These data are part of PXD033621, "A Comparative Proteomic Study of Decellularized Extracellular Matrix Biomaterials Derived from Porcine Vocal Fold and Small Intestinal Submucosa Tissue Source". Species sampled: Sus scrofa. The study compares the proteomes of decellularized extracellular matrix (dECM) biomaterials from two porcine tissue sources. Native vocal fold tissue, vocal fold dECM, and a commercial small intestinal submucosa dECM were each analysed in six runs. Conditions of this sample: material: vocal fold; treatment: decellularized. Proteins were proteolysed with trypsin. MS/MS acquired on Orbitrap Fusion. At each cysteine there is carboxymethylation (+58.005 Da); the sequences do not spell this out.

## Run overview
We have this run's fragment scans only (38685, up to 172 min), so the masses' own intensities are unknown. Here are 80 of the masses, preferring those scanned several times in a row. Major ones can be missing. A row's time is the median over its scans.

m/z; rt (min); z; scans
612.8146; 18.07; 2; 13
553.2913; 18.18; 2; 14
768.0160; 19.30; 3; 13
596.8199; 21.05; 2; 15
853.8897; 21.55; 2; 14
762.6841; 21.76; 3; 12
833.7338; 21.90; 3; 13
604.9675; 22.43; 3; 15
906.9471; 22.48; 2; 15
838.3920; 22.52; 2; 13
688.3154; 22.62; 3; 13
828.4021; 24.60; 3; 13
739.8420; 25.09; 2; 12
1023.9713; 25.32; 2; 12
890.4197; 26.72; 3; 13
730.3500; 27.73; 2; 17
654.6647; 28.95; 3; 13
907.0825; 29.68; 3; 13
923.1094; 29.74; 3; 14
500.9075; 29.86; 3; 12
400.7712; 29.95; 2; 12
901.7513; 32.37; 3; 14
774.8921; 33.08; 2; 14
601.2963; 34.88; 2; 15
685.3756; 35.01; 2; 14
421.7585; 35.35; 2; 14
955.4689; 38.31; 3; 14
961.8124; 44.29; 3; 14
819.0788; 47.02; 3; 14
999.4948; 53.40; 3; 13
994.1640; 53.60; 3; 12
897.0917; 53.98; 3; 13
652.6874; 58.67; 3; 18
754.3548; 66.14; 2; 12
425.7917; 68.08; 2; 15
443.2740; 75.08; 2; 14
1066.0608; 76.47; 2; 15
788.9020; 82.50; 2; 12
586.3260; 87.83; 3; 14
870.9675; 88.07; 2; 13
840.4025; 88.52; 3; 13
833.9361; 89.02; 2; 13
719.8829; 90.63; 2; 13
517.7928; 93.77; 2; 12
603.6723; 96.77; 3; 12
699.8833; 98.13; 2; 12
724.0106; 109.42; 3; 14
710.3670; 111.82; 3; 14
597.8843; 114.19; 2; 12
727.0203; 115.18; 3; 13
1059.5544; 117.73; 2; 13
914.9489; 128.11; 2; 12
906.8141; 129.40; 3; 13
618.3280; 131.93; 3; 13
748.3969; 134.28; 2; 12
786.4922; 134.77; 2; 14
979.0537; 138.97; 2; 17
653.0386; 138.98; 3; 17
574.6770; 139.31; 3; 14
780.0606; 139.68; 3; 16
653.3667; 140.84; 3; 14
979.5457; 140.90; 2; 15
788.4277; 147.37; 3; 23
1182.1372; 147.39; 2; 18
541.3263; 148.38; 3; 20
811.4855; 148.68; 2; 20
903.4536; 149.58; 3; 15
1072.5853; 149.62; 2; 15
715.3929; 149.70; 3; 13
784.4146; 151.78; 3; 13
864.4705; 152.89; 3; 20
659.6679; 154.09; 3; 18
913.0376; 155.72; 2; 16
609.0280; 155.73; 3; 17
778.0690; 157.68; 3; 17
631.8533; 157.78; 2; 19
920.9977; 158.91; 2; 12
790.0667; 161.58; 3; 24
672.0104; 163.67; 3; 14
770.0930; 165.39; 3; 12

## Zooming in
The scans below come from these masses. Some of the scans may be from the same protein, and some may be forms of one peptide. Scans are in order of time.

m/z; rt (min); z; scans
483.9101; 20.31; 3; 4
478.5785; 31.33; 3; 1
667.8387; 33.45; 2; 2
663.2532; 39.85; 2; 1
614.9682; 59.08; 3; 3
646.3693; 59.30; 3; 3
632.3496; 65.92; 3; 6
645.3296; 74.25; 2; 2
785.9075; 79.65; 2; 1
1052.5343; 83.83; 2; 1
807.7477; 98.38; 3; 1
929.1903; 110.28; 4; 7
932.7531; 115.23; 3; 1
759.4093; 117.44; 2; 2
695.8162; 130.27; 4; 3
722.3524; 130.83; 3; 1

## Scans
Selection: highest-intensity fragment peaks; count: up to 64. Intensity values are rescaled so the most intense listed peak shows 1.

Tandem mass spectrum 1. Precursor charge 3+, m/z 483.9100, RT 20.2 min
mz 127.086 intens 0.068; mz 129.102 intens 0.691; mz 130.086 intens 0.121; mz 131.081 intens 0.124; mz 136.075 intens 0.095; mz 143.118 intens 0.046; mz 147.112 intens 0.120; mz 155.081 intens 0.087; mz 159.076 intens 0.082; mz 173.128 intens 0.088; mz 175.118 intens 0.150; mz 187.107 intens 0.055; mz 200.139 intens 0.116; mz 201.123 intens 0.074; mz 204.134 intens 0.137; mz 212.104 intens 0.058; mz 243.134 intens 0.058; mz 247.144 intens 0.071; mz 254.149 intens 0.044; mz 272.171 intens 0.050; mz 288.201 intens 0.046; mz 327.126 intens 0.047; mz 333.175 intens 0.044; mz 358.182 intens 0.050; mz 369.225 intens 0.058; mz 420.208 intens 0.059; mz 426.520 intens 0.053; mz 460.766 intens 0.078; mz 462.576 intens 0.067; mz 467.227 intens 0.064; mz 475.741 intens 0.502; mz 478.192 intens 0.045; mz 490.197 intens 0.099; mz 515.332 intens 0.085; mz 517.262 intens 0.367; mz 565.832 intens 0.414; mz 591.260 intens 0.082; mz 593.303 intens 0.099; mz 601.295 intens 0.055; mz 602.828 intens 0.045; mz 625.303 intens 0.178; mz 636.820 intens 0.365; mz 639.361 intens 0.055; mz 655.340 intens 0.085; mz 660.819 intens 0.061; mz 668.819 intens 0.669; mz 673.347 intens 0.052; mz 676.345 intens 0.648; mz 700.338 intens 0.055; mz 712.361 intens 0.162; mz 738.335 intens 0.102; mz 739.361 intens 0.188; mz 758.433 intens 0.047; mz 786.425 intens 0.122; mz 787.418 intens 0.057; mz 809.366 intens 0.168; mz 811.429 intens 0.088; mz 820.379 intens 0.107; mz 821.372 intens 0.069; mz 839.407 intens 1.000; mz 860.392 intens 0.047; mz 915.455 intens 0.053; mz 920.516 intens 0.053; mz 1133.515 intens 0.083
Fragment ions: 147.112 y1 +K | 204.134 y2 +G | 333.175 y3 +E | 420.208 y4 +S | 517.262 y5 +P | 625.303 y11²⁺ | 668.819 y12²⁺ +S | 201.123 b2 +LS | 639.361 b6 | 786.425 b7 +F | 129.102 y1-H2O | 130.086 y1-NH3 | 187.107 y2-NH3 | 593.303 y11-CH4SO²⁺ | 636.820 y12-CH4SO²⁺ | 915.455 b8-H2O | 173.128 a2 | 758.433 a7 | 462.576 precursor-CH4SO³⁺ | 358.182 internal SNR
Rank 1: LSNRPAFM(ox)PSEGK 0.50; ISNRPAFM(ox)PSEGK 0.50
These differ only by I and L, which have the same mass.
From: F-actin cross-linking protein (ACTN2, F1RHL9)

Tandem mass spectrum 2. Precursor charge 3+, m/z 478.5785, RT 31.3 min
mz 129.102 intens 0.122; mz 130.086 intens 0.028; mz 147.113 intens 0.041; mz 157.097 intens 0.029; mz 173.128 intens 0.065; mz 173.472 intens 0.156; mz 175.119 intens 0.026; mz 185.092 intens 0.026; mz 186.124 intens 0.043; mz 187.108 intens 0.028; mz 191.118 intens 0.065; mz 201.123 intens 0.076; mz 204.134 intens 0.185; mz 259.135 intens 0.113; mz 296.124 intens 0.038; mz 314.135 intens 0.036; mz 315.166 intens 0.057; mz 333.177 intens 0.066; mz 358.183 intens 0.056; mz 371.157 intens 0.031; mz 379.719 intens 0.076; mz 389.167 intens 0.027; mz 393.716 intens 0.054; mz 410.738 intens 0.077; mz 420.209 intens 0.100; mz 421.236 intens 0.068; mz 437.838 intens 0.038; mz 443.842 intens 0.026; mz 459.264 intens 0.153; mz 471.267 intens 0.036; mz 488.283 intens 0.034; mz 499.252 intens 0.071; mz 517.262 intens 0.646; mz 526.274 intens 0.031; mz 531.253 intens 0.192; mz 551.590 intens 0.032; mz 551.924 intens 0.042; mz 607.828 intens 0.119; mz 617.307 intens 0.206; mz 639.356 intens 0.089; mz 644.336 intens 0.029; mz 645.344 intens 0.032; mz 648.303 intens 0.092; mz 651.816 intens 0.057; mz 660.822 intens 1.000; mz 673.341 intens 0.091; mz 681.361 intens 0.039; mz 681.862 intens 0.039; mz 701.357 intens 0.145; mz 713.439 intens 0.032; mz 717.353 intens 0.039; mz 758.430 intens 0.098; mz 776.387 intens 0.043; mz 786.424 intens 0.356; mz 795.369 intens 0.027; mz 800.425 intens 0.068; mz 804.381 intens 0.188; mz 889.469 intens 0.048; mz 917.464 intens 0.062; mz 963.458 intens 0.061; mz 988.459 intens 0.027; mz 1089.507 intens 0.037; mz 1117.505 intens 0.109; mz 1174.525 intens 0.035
Fragment ions: 147.113 y1 +K | 204.134 y2 +G | 333.177 y3 +E | 420.209 y4 +S | 517.262 y5 +P | 259.135 y5²⁺ | 648.303 y6 +M | 795.369 y7 +F | 963.458 y9 +PA | 617.307 y11²⁺ +NR | 660.822 y12²⁺ +S | 201.123 b2 +LS | 315.166 b3 +N | 471.267 b4 +R | 639.356 b6 +PA | 786.424 b7 +F | 393.716 b7²⁺ | 917.464 b8 +M | 129.102 y1-H2O | 130.086 y1-NH3 | 186.124 y2-H2O | 187.108 y2-NH3 | 499.252 y5-H2O | 651.816 y12-H2O²⁺ | 173.128 a2 | 758.430 a7 | 889.469 a8 | 157.097 internal PS-CO | 185.092 internal PS | 296.124 internal PSE-H2O | 314.135 internal PSE | 358.183 internal SNR | 371.157 internal PSEG
Rank 1: LSNRPAFMPSEGK 0.50; ISNRPAFMPSEGK 0.50
These differ only by I and L, which have the same mass.
From: F-actin cross-linking protein (ACTN2, F1RHL9)

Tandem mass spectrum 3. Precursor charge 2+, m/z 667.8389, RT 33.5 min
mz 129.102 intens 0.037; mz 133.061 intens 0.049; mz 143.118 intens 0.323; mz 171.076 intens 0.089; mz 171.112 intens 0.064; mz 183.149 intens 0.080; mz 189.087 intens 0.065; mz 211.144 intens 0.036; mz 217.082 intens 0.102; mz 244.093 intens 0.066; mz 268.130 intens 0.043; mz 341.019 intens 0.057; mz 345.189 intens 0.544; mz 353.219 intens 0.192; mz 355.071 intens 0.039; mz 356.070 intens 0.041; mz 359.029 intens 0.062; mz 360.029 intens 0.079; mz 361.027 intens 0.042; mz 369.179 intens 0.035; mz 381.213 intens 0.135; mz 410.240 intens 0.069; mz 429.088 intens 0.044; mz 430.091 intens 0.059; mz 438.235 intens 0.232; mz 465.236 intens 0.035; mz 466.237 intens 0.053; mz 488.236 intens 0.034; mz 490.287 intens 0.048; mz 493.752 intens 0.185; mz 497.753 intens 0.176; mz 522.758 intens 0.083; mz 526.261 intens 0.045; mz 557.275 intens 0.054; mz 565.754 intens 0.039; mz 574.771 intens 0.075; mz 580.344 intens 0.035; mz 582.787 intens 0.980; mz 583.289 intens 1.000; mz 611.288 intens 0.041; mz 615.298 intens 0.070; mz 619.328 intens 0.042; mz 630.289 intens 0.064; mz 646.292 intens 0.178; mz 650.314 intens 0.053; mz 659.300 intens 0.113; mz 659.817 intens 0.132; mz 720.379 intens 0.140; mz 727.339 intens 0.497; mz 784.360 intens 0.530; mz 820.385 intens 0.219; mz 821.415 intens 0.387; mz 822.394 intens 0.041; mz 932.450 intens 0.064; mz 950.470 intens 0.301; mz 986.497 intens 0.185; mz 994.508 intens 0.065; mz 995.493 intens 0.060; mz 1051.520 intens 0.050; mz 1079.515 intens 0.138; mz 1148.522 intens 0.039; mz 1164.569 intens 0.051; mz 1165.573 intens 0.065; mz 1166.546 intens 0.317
Fragment ions: 345.189 y3 +P(ox)GR | 630.289 y6 +P(ox)GD | 727.339 y7 +P | 784.360 y8 +G | 497.753 y10²⁺ +PI | 1051.520 y11 +G | 526.261 y11²⁺ | 1164.569 y12 +P(ox) | 582.787 y12²⁺ | 171.112 b2 +GL | 438.235 b5 +P(ox)GP | 143.118 a2 | 410.240 a5 | 268.130 internal P(ox)GP | 381.213 internal LP(ox)GP | 583.289 y12²⁺ isotope | 1165.573 y12 isotope
Rank 1: GLP(ox)GPIGPP(ox)GDP(ox)GR 0.75
From: Collagen type IV alpha 5 chain (COL4A5, A0A8D1DQ83), if the peptide is right

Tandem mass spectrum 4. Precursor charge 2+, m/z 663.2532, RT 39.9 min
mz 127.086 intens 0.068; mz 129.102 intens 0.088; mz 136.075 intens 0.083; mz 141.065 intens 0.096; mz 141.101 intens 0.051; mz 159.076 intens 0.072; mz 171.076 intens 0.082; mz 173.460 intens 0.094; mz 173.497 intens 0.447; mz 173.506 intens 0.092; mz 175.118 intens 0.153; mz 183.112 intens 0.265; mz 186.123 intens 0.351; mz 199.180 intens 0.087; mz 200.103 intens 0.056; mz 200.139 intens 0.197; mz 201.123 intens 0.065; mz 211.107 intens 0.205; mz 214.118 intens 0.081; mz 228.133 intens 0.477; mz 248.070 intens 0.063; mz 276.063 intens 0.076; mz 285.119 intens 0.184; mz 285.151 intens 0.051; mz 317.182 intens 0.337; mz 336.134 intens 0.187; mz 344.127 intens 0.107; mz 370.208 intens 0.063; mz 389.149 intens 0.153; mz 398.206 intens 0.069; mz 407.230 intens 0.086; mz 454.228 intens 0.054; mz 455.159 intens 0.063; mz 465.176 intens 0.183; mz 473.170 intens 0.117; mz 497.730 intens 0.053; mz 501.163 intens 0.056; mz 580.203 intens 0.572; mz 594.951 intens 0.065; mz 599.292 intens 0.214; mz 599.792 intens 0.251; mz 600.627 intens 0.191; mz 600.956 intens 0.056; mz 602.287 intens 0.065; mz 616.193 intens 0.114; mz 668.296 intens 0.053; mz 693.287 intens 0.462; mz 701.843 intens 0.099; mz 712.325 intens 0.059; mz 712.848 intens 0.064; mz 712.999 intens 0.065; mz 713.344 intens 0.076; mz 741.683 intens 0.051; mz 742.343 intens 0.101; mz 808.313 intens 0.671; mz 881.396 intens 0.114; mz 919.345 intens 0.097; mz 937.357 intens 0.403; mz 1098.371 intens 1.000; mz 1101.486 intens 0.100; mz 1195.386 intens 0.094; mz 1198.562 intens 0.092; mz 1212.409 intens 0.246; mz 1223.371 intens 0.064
Fragment ions: 175.118 y1 +R | 336.134 y2 +C | 465.176 y3 +E | 580.203 y4 +D | 693.287 y5 +I | 808.313 y6 +D | 937.357 y7 +E | 1098.371 y8 +C | 1212.409 y9 +N | 228.133 b2 +LN | 389.149 b3 +C | 919.345 y7-H2O | 1195.386 y9-NH3 | 211.107 b2-NH3 | 501.163 b4-NH3 | 616.193 b5-NH3 | 200.139 a2 | 248.070 internal NC-CO | 276.063 internal NC
Rank 1: LNCEDIDECR 0.99
From: EGF-containing fibulin-like extracellular matrix protein 1 (EFEMP1, A0A4X1WBU1)

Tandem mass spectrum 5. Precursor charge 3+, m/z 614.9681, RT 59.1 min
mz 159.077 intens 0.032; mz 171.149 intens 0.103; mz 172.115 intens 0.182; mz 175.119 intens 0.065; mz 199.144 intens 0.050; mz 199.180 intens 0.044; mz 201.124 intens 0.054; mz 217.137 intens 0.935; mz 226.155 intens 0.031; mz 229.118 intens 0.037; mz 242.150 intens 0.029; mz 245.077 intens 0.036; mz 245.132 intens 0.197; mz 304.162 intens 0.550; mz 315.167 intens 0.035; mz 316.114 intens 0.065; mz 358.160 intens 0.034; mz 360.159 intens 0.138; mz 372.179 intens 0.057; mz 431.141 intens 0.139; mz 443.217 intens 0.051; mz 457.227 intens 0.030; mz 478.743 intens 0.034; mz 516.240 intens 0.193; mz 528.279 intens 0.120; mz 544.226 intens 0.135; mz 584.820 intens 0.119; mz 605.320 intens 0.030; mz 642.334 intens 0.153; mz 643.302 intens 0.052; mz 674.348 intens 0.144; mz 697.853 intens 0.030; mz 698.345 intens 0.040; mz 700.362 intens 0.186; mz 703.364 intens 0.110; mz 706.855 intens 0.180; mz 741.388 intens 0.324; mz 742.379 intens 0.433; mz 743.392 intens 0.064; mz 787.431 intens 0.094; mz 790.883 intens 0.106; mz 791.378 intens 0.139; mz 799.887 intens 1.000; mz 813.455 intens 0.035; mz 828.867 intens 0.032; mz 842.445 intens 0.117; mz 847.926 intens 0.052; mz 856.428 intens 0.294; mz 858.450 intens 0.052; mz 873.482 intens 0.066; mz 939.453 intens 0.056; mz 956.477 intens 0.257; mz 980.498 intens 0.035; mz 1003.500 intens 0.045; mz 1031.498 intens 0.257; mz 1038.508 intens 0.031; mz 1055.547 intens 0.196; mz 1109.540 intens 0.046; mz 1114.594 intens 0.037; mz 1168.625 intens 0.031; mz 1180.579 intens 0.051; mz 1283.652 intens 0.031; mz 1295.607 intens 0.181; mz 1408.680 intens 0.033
Fragment ions: 175.119 y1 +R | 304.162 y2 +E | 516.240 y4 +PD | 741.388 y6 +PK | 842.445 y7 +T | 956.477 y8 +N | 478.743 y8²⁺ | 1055.547 y9 +V | 528.279 y9²⁺ | 1168.625 y10 +I | 584.820 y10²⁺ | 1283.652 y11 +D | 642.334 y11²⁺ | 706.855 y12²⁺ +E | 742.379 y13²⁺ +A | 799.887 y14²⁺ +D | 856.428 y15²⁺ +L | 245.132 b2 +ML | 360.159 b3 +D | 939.453 y8-NH3 | 697.853 y12-H2O²⁺ | 698.345 y12-NH3²⁺ | 790.883 y14-H2O²⁺ | 791.378 y14-NH3²⁺ | 217.137 a2 | 201.124 internal LD-CO | 226.155 internal PK | 229.118 internal LD | 245.077 internal ED | 315.167 internal VNT | 316.114 internal DAE | 358.160 internal EDI | 431.141 internal DAED | 457.227 internal EDIV
Rank 1: MLDAEDIVNTPKPDER 0.99
From: F-actin cross-linking protein (ACTN2, F1RHL9)

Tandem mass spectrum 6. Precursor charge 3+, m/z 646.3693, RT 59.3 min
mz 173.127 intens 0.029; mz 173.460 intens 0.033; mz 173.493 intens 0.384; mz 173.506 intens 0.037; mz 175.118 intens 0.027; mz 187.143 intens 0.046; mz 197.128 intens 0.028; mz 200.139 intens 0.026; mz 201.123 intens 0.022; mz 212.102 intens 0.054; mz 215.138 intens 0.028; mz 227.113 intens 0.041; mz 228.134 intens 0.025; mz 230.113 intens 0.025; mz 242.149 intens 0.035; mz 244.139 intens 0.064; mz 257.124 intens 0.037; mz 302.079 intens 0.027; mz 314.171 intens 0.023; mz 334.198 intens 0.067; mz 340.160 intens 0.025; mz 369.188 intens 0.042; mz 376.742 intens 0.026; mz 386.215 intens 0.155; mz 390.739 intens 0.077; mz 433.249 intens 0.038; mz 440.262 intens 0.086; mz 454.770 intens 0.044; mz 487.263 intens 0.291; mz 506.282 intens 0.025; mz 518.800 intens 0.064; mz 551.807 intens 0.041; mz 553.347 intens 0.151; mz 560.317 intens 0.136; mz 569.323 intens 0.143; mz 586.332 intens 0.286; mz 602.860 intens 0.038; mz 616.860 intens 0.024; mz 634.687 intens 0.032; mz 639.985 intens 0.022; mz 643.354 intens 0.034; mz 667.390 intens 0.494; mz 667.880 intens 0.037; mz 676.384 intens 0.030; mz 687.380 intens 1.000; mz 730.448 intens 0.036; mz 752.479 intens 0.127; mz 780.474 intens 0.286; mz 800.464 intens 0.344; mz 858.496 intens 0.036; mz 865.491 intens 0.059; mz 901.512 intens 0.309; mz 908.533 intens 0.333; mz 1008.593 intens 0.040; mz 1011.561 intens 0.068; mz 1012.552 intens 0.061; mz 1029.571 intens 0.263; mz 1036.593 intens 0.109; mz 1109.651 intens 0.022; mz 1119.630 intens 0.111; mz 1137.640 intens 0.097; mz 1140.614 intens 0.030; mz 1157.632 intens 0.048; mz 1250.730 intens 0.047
Fragment ions: 175.118 y1 +R | 386.215 y3 +PN | 487.263 y4 +T | 586.332 y5 +V | 687.380 y6 +T | 800.464 y7 +I | 901.512 y8 +T | 1029.571 y9 +Q | 1157.632 y10 +Q | 244.139 b2 +SR | 440.262 b4 +PV | 553.347 b5 +I | 667.390 b6 +N | 334.198 b6²⁺ | 780.474 b7 +I | 390.739 b7²⁺ | 908.533 b8 +Q | 454.770 b8²⁺ | 1036.593 b9 +Q | 518.800 b9²⁺ | 1137.640 b10 +T | 569.323 b10²⁺ | 1250.730 b11 +I | 676.384 b12²⁺ +T | 369.188 y3-NH3 | 1011.561 y9-H2O | 1012.552 y9-NH3 | 506.282 y9-H2O²⁺ | 227.113 b2-NH3 | 1119.630 b10-H2O | 560.317 b10-H2O²⁺ | 616.860 b11-H2O²⁺ | 667.880 b12-NH3²⁺ | 752.479 a7 | 1008.593 a9 | 1109.651 a10 | 173.127 internal TV-CO | 187.143 internal TI-CO | 197.128 internal PV | 200.139 internal IN-CO | 201.123 internal TV | 212.102 internal PN | 215.138 internal TI | 228.134 internal IN | 230.113 internal QT | 242.149 internal IQ | 257.124 internal QQ
Rank 1: SRPVINIQQTITVTPNR 0.99
From: Integrin alpha-6 (A0A8D0U0F9)

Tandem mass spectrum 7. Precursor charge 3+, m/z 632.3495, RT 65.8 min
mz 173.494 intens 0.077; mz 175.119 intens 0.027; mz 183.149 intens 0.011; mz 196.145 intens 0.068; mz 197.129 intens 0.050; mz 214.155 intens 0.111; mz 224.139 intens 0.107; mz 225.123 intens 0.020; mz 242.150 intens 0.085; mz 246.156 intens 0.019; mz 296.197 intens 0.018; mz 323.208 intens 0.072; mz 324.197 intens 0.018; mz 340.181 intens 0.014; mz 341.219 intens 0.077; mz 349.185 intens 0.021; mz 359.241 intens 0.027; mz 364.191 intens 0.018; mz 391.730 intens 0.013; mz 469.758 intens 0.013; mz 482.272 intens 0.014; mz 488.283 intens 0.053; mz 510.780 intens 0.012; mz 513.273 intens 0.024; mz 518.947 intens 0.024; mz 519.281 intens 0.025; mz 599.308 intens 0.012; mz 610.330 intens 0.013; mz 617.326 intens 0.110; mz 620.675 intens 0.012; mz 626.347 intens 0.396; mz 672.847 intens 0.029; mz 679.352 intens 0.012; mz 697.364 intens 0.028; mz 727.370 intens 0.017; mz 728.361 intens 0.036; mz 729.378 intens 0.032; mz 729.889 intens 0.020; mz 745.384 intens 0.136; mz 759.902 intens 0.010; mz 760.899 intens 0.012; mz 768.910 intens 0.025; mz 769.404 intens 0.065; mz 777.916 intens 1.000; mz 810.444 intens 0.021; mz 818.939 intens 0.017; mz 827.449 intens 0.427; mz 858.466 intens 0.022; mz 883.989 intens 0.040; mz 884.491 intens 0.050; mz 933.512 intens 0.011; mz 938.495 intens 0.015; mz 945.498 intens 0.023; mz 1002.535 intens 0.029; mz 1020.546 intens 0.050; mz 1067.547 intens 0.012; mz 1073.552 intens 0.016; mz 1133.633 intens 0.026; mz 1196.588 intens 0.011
Fragment ions: 175.119 y1 +R | 246.156 y2 +A | 359.241 y3 +L | 488.283 y4 +E | 617.326 y5 +E | 745.384 y6 +Q | 858.466 y7 +L | 945.498 y8 +S | 1073.552 y9 +Q | 672.847 y11²⁺ +RD | 777.916 y13²⁺ +PI | 518.947 y13³⁺ | 827.449 y14²⁺ +V | 883.989 y15²⁺ +L | 242.150 b2 +QL | 341.219 b3 +V | 768.910 b13²⁺ | 599.308 y5-H2O | 727.370 y6-H2O | 728.361 y6-NH3 | 364.191 y6-H2O²⁺ | 769.404 y13-NH3²⁺ | 818.939 y14-NH3²⁺ | 224.139 b2-H2O | 225.123 b2-NH3 | 323.208 b3-H2O | 933.512 b8-NH3 | 1020.546 b9-NH3 | 510.780 b9-NH3²⁺ | 1133.633 b10-NH3 | 759.902 b13-H2O²⁺ | 214.155 a2 | 626.347 precursor-H2O³⁺ | 197.129 internal VP | 482.272 internal PIRD | 610.330 internal PIRDQ | 697.364 internal PIRDQS | 519.281 y13³⁺ isotope | 884.491 y15²⁺ isotope
Rank 1: QLVPIRDQSLQEELAR 0.99
From: F-actin cross-linking protein (ACTN2, F1RHL9)

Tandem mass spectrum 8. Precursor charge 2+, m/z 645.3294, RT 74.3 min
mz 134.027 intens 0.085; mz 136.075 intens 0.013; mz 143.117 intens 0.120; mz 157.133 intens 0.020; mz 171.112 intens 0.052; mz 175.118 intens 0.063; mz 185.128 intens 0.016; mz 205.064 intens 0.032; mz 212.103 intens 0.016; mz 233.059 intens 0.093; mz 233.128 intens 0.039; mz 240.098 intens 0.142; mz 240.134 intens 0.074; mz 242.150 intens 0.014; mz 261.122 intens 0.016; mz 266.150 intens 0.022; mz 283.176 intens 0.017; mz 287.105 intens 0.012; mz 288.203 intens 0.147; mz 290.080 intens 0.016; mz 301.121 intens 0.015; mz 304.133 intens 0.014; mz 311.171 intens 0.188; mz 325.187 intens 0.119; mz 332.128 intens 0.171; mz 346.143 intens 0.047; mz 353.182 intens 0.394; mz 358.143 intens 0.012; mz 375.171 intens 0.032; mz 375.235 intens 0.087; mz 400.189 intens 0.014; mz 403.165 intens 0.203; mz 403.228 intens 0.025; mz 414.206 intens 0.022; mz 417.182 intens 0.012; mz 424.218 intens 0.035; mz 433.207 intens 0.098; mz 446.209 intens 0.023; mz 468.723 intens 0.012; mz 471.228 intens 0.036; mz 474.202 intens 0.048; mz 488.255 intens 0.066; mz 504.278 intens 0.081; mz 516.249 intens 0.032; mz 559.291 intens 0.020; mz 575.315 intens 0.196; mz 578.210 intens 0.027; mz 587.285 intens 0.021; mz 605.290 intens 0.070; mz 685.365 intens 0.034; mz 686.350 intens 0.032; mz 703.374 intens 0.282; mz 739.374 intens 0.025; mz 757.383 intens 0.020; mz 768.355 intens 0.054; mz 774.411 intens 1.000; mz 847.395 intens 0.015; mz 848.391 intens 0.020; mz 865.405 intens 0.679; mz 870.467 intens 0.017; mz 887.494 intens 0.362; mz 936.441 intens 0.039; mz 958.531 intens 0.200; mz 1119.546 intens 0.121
Fragment ions: 175.118 y1 +R | 288.203 y2 +L | 375.235 y3 +S | 504.278 y4 +E | 575.315 y5 +A | 703.374 y6 +Q | 774.411 y7 +A | 887.494 y8 +I | 958.531 y9 +A | 1119.546 y10 +C | 171.112 b2 +GL | 332.128 b3 +C | 403.165 b4 +A | 516.249 b5 +I | 587.285 b6 +A | 685.365 y6-H2O | 686.350 y6-NH3 | 757.383 y7-NH3 | 870.467 y8-NH3 | 143.117 a2 | 304.133 a3 | 375.171 a4 | 488.255 a5 | 559.291 a6 | 157.133 internal AI-CO | 185.128 internal AI | 205.064 internal CA-CO | 233.059 internal CA | 346.143 internal LCA | 417.182 internal CAIA
Rank 1: GLCAIAQAESLR 0.99
From: Small ribosomal subunit protein uS3 (RPS3, Q0Z8U2)

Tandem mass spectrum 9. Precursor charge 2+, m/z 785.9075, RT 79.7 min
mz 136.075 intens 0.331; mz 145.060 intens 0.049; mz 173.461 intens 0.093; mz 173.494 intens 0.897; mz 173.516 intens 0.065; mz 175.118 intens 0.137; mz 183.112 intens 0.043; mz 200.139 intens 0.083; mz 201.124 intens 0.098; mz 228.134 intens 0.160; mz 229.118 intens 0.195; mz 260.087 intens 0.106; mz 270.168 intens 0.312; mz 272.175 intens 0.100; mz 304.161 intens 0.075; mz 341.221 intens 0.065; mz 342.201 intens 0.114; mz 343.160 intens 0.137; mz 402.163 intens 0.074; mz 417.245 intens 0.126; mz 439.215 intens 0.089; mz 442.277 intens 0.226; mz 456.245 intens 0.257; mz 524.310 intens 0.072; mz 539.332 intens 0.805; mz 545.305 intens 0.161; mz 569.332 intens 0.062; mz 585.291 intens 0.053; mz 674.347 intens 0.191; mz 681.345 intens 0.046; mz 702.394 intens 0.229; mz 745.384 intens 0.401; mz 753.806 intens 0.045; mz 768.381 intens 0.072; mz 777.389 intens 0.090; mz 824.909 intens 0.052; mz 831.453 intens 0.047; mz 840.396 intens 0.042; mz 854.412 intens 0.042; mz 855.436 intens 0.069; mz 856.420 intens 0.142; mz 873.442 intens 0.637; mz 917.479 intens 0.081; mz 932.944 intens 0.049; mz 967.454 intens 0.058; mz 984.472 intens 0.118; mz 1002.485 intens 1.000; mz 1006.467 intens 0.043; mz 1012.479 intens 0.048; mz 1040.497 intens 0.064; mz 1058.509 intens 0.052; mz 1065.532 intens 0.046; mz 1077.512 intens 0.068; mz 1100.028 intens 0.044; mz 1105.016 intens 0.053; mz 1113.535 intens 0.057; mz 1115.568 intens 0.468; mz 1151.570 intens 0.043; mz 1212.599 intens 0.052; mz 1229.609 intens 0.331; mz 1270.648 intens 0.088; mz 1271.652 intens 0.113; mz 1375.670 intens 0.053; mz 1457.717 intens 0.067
Fragment ions: 175.118 y1 +R | 304.161 y2 +E | 417.245 y3 +L | 545.305 y4 +Q | 674.347 y5 +E | 745.384 y6 +A | 873.442 y7 +Q | 1002.485 y8 +E | 1115.568 y9 +L | 1229.609 y10 +N | 1457.717 y12 +DL | 229.118 b2 +ID | 342.201 b3 +L | 456.245 b4 +N | 569.332 b5 +L | 855.436 y7-H2O | 856.420 y7-NH3 | 984.472 y8-H2O | 439.215 b4-NH3 | 681.345 b6-NH3 | 201.124 a2 | 777.389 precursor-NH3²⁺ | 200.139 internal LN-CO | 228.134 internal LN | 341.221 internal LNL | 343.160 internal DLN
Rank 1: IDLNLEQAEQLER 0.99
From: Family with sequence similarity 98 member B (A0A4X1UNC7)

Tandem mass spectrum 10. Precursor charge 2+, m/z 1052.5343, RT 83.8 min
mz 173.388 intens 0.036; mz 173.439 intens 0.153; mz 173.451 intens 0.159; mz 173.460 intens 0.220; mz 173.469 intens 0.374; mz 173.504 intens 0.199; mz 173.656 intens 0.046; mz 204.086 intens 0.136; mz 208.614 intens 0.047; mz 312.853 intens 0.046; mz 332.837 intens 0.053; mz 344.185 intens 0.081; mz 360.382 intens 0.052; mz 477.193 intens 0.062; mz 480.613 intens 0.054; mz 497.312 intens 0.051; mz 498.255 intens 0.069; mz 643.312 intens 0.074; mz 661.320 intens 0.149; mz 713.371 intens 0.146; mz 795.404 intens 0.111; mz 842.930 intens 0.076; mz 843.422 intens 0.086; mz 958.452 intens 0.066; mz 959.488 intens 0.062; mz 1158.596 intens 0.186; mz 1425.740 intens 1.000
Fragment ions: 497.312 y5 | 958.452 y9 | 1158.596 y11 +TV | 1425.740 y14 +PGI | 713.371 y14²⁺ | 344.185 b3 +TEL | 498.255 b5-H2O | 661.320 b6-H2O
Rank 1: TELATYPGITVSNVCPGPVK 0.90
From: Dehydrogenase/reductase 7 (DHRS7, A0A4X1W7G7)

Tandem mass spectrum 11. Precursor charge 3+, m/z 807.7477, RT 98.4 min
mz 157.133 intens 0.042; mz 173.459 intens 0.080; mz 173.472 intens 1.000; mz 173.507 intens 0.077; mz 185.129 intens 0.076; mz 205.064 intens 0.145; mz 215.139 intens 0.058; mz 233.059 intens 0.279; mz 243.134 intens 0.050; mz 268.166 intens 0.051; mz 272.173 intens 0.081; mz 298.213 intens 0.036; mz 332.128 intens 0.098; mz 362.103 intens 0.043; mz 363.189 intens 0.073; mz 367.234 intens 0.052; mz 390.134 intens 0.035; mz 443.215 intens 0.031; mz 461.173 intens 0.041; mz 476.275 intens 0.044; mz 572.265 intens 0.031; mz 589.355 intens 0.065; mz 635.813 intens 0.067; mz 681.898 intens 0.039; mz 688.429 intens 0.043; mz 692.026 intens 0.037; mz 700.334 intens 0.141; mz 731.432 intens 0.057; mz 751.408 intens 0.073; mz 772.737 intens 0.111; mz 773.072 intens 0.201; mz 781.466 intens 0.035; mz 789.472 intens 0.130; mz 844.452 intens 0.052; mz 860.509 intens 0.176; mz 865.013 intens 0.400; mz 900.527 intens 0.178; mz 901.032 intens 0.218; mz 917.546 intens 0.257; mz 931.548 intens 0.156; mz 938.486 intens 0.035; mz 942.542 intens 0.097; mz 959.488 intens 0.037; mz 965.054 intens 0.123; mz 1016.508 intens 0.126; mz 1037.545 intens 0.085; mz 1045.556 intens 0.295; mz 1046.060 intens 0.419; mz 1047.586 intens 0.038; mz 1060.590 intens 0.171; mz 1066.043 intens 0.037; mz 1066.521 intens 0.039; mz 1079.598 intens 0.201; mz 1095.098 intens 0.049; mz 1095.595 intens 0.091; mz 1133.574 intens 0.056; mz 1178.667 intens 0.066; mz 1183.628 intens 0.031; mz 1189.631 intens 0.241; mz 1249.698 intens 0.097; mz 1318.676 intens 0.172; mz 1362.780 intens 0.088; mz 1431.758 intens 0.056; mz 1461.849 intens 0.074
Fragment ions: 272.173 y2 +PR | 942.542 y8 | 1079.598 y9 +H | 1178.667 y10 +V | 1249.698 y11 +A | 1362.780 y12 +I | 681.898 y12²⁺ | 1461.849 y13 +V | 731.432 y13²⁺ | 865.013 y16²⁺ +PAV | 900.527 y17²⁺ +A | 965.054 y18²⁺ +E | 1045.556 y19²⁺ +C | 1095.098 y20²⁺ +V | 233.059 b2 +CA | 332.128 b3 +V | 1066.521 b20-H2O²⁺ | 205.064 a2 | 268.166 internal PAV | 362.103 internal CEA | 367.234 internal PAVV | 390.134 internal VCE | 461.173 internal AVCE | 901.032 y17²⁺ isotope | 1046.060 y19²⁺ isotope | 1095.595 y20²⁺ isotope
Rank 1: CAVCEAPAVVIAVHSQTIQIPR 0.99
From: Collagen type IV alpha 5 chain (COL4A5, A0A8D1DQ83)

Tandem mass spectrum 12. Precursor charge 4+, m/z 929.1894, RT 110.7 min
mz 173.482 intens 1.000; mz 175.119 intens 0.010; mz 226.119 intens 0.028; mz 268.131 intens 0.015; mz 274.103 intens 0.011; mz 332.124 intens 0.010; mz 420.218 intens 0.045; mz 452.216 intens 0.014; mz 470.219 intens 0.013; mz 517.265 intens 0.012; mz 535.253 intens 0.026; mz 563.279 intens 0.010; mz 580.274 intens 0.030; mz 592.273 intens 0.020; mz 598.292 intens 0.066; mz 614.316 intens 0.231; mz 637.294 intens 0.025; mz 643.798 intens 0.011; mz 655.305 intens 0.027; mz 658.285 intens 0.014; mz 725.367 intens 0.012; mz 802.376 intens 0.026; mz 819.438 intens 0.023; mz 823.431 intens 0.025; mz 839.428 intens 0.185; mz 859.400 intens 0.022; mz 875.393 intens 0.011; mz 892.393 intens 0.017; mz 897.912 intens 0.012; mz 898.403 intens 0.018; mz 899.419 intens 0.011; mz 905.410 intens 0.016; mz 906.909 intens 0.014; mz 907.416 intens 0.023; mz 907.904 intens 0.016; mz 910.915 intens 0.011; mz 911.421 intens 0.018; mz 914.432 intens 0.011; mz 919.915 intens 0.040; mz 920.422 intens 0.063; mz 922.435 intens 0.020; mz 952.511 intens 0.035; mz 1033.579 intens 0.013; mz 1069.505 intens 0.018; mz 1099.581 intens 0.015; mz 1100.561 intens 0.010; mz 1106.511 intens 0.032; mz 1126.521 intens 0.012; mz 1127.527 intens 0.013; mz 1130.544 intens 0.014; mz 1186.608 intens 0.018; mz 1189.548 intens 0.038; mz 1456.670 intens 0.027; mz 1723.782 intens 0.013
Fragment ions: none
Rank 1: no reliable match

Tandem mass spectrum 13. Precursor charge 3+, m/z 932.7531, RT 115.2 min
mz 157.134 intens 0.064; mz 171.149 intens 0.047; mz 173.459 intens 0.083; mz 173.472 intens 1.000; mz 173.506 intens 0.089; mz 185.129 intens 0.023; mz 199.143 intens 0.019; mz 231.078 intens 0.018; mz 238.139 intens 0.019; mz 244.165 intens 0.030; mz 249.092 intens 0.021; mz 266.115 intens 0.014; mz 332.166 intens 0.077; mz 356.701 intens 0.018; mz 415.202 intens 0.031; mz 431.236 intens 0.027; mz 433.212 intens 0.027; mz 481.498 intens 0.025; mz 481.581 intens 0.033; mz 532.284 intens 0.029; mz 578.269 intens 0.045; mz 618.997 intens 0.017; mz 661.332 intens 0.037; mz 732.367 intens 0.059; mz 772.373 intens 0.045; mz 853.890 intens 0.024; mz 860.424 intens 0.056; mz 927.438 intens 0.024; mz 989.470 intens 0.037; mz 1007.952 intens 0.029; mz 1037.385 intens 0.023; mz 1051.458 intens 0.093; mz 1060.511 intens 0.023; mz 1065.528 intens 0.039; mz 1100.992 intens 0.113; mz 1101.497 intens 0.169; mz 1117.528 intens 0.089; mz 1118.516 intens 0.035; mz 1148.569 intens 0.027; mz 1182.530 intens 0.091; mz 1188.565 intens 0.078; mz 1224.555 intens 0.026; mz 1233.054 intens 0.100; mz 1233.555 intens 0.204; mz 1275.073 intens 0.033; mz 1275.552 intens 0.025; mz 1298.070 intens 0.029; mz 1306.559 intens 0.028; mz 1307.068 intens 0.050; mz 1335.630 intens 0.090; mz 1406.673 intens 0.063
Fragment ions: 431.236 y4 | 532.284 y5 +T | 661.332 y6 +E | 732.367 y7 +A | 860.424 y8 +Q | 989.470 y9 +E | 1060.511 y10 +A | 1117.528 y11 +G | 1188.565 y12 +A | 1335.630 y13 +F | 1406.673 y14 +A | 772.373 y15²⁺ +H | 853.890 y16²⁺ +Y | 927.438 y17²⁺ +F | 1007.952 y18²⁺ +C | 1051.458 y19²⁺ +S | 1100.992 y20²⁺ +V | 1182.530 y21²⁺ +Y | 1233.054 y22²⁺ +T | 1306.559 y23²⁺ +M(ox) | 185.129 b2 +AI | 332.166 b3 +M(ox) | 433.212 b4 +T | 1224.555 y22-NH3²⁺ | 1298.070 y23-NH3²⁺ | 415.202 b4-H2O | 578.269 b5-H2O | 157.134 a2 | 249.092 internal M(ox)T | 1101.497 y20²⁺ isotope | 1233.555 y22²⁺ isotope | 1307.068 y23²⁺ isotope
Rank 1: AIM(ox)TYVSCFYHAFAGAEQAETAANR 0.99
From: F-actin cross-linking protein (ACTN2, F1RHL9)

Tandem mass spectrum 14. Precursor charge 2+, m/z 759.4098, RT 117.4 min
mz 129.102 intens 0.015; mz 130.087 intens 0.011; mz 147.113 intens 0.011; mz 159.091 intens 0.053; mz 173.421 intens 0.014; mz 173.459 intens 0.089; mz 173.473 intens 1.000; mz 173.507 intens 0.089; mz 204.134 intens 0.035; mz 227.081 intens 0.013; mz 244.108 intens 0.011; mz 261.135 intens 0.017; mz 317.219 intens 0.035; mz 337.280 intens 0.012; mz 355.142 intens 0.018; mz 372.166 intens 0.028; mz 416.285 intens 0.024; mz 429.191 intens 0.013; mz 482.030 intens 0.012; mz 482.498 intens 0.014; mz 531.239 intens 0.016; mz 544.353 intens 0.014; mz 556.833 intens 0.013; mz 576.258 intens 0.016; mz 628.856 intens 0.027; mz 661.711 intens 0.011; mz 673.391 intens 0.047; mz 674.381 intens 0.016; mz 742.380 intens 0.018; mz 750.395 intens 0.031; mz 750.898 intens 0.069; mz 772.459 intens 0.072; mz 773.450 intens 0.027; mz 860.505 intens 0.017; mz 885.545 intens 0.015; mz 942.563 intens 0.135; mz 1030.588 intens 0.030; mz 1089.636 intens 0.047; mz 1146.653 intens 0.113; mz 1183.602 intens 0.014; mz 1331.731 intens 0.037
Fragment ions: 147.113 y1 +K | 204.134 y2 +G | 317.219 y3 +L | 416.285 y4 +V | 544.353 y5 +Q | 673.391 y6 +E | 772.459 y7 +V | 885.545 y8 +L | 942.563 y9 +G | 1089.636 y10 +F | 1146.653 y11 +G | 1331.731 y13 +GQ | 244.108 b2 +WG | 372.166 b3 +Q | 429.191 b4 +G | 576.258 b5 +F | 129.102 y1-H2O | 130.087 y1-NH3 | 628.856 y12-H2O²⁺ | 355.142 b3-NH3 | 1183.602 b11-H2O | 750.395 precursor-H2O²⁺ | 750.898 precursor-NH3²⁺ | 159.091 immonium W
Rank 1: WGQGFGLVEQVLGK 0.99
From: vitamin-K-epoxide reductase (warfarin-sensitive) (A0A8D1DE96)

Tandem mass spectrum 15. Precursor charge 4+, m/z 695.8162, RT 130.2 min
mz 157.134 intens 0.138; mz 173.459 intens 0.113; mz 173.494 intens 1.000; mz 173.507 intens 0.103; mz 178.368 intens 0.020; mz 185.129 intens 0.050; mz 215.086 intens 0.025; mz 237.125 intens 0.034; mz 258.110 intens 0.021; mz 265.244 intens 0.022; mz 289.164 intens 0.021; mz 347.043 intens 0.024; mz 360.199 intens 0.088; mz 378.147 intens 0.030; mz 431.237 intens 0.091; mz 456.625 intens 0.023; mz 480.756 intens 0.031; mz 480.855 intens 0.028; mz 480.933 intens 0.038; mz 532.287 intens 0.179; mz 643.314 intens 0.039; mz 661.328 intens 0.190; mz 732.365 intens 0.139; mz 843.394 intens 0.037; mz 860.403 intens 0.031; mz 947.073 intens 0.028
Against scan 13, this peptide measures about 16.00 Da lighter. Recurring here: that scan's b2, y4, y5, y6 and y7.
Fragment ions: 289.164 y2 +NR | 360.199 y3 +A | 431.237 y4 +A | 532.287 y5 +T | 661.328 y6 +E | 732.365 y7 +A | 185.129 b2 +AI | 643.314 y6-H2O | 843.394 y8-NH3 | 157.134 a2 | 258.110 internal GAE
Rank 1: AIMTYVSCFYHAFAGAEQAETAANR 0.90
From: F-actin cross-linking protein (ACTN2, F1RHL9)

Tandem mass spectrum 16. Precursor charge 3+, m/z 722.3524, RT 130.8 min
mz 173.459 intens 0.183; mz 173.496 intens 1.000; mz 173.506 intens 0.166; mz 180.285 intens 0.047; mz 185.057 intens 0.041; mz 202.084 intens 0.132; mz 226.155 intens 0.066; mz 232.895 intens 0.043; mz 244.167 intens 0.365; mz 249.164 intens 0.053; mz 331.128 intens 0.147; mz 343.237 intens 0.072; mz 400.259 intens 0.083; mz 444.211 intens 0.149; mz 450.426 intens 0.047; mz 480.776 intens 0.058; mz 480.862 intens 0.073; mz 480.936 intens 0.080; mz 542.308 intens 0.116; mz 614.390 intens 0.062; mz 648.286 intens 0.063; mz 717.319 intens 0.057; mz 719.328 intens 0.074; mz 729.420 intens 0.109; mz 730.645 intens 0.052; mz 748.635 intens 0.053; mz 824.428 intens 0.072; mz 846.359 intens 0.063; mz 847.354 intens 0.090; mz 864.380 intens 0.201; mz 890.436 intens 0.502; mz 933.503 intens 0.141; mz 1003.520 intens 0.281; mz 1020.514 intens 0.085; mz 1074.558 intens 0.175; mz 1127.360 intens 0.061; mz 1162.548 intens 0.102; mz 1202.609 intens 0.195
Fragment ions: 244.167 y2 +PK | 343.237 y3 +V | 400.259 y4 +G | 614.390 y6 +TL | 729.420 y7 +D | 890.436 y8 +C | 1003.520 y9 +I | 1074.558 y10 +A | 1202.609 y11 +Q | 202.084 b2 +NS | 331.128 b3 +E | 444.211 b4 +I | 864.380 b7 +YQE | 1162.548 b10 +VQA | 226.155 y2-H2O | 185.057 b2-NH3 | 717.319 b6-H2O | 847.354 b7-NH3
Rank 1: NSEIYQEVQAICDTLGVPK 0.99
From: Family with sequence similarity 98 member B (A0A4X1UNC7)

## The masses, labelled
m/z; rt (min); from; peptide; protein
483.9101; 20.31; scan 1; LSNRPAFM(ox)PSEGK (I or L uncertain); ACTN2
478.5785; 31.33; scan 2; LSNRPAFMPSEGK (I or L uncertain); ACTN2
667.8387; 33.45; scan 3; GLP(ox)GPIGPP(ox)GDP(ox)GR (uncertain); COL4A5, if the peptide is right
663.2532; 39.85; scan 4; LNCEDIDECR; EFEMP1
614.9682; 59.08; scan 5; MLDAEDIVNTPKPDER; ACTN2
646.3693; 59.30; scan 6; SRPVINIQQTITVTPNR; Integrin alpha-6 (A0A8D0U0F9)
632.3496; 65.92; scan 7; QLVPIRDQSLQEELAR; ACTN2
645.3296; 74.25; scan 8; GLCAIAQAESLR; RPS3
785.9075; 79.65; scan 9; IDLNLEQAEQLER; Family with sequence similarity 98 member B (A0A4X1UNC7)
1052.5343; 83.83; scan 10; TELATYPGITVSNVCPGPVK; DHRS7
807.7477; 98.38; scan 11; CAVCEAPAVVIAVHSQTIQIPR; COL4A5
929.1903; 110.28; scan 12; not assigned; -
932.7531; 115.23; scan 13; AIM(ox)TYVSCFYHAFAGAEQAETAANR; ACTN2
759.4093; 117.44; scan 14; WGQGFGLVEQVLGK; vitamin-K-epoxide reductase (warfarin-sensitive) (A0A8D1DE96)
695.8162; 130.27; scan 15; AIMTYVSCFYHAFAGAEQAETAANR; ACTN2
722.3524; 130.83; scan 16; NSEIYQEVQAICDTLGVPK; Family with sequence similarity 98 member B (A0A4X1UNC7)

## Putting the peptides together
- Scans 1, 2, 5, 7, 13 and 15: 4 peptides of F-actin cross-linking protein (ACTN2, F1RHL9). These scans cover residues 228-268, 354-366 and 616-631 of its 894 residues.
- Scans 9 and 16: 2 peptides of Family with sequence similarity 98 member B (A0A4X1UNC7). These scans cover residues 143-161 and 197-209 of its 433 residues.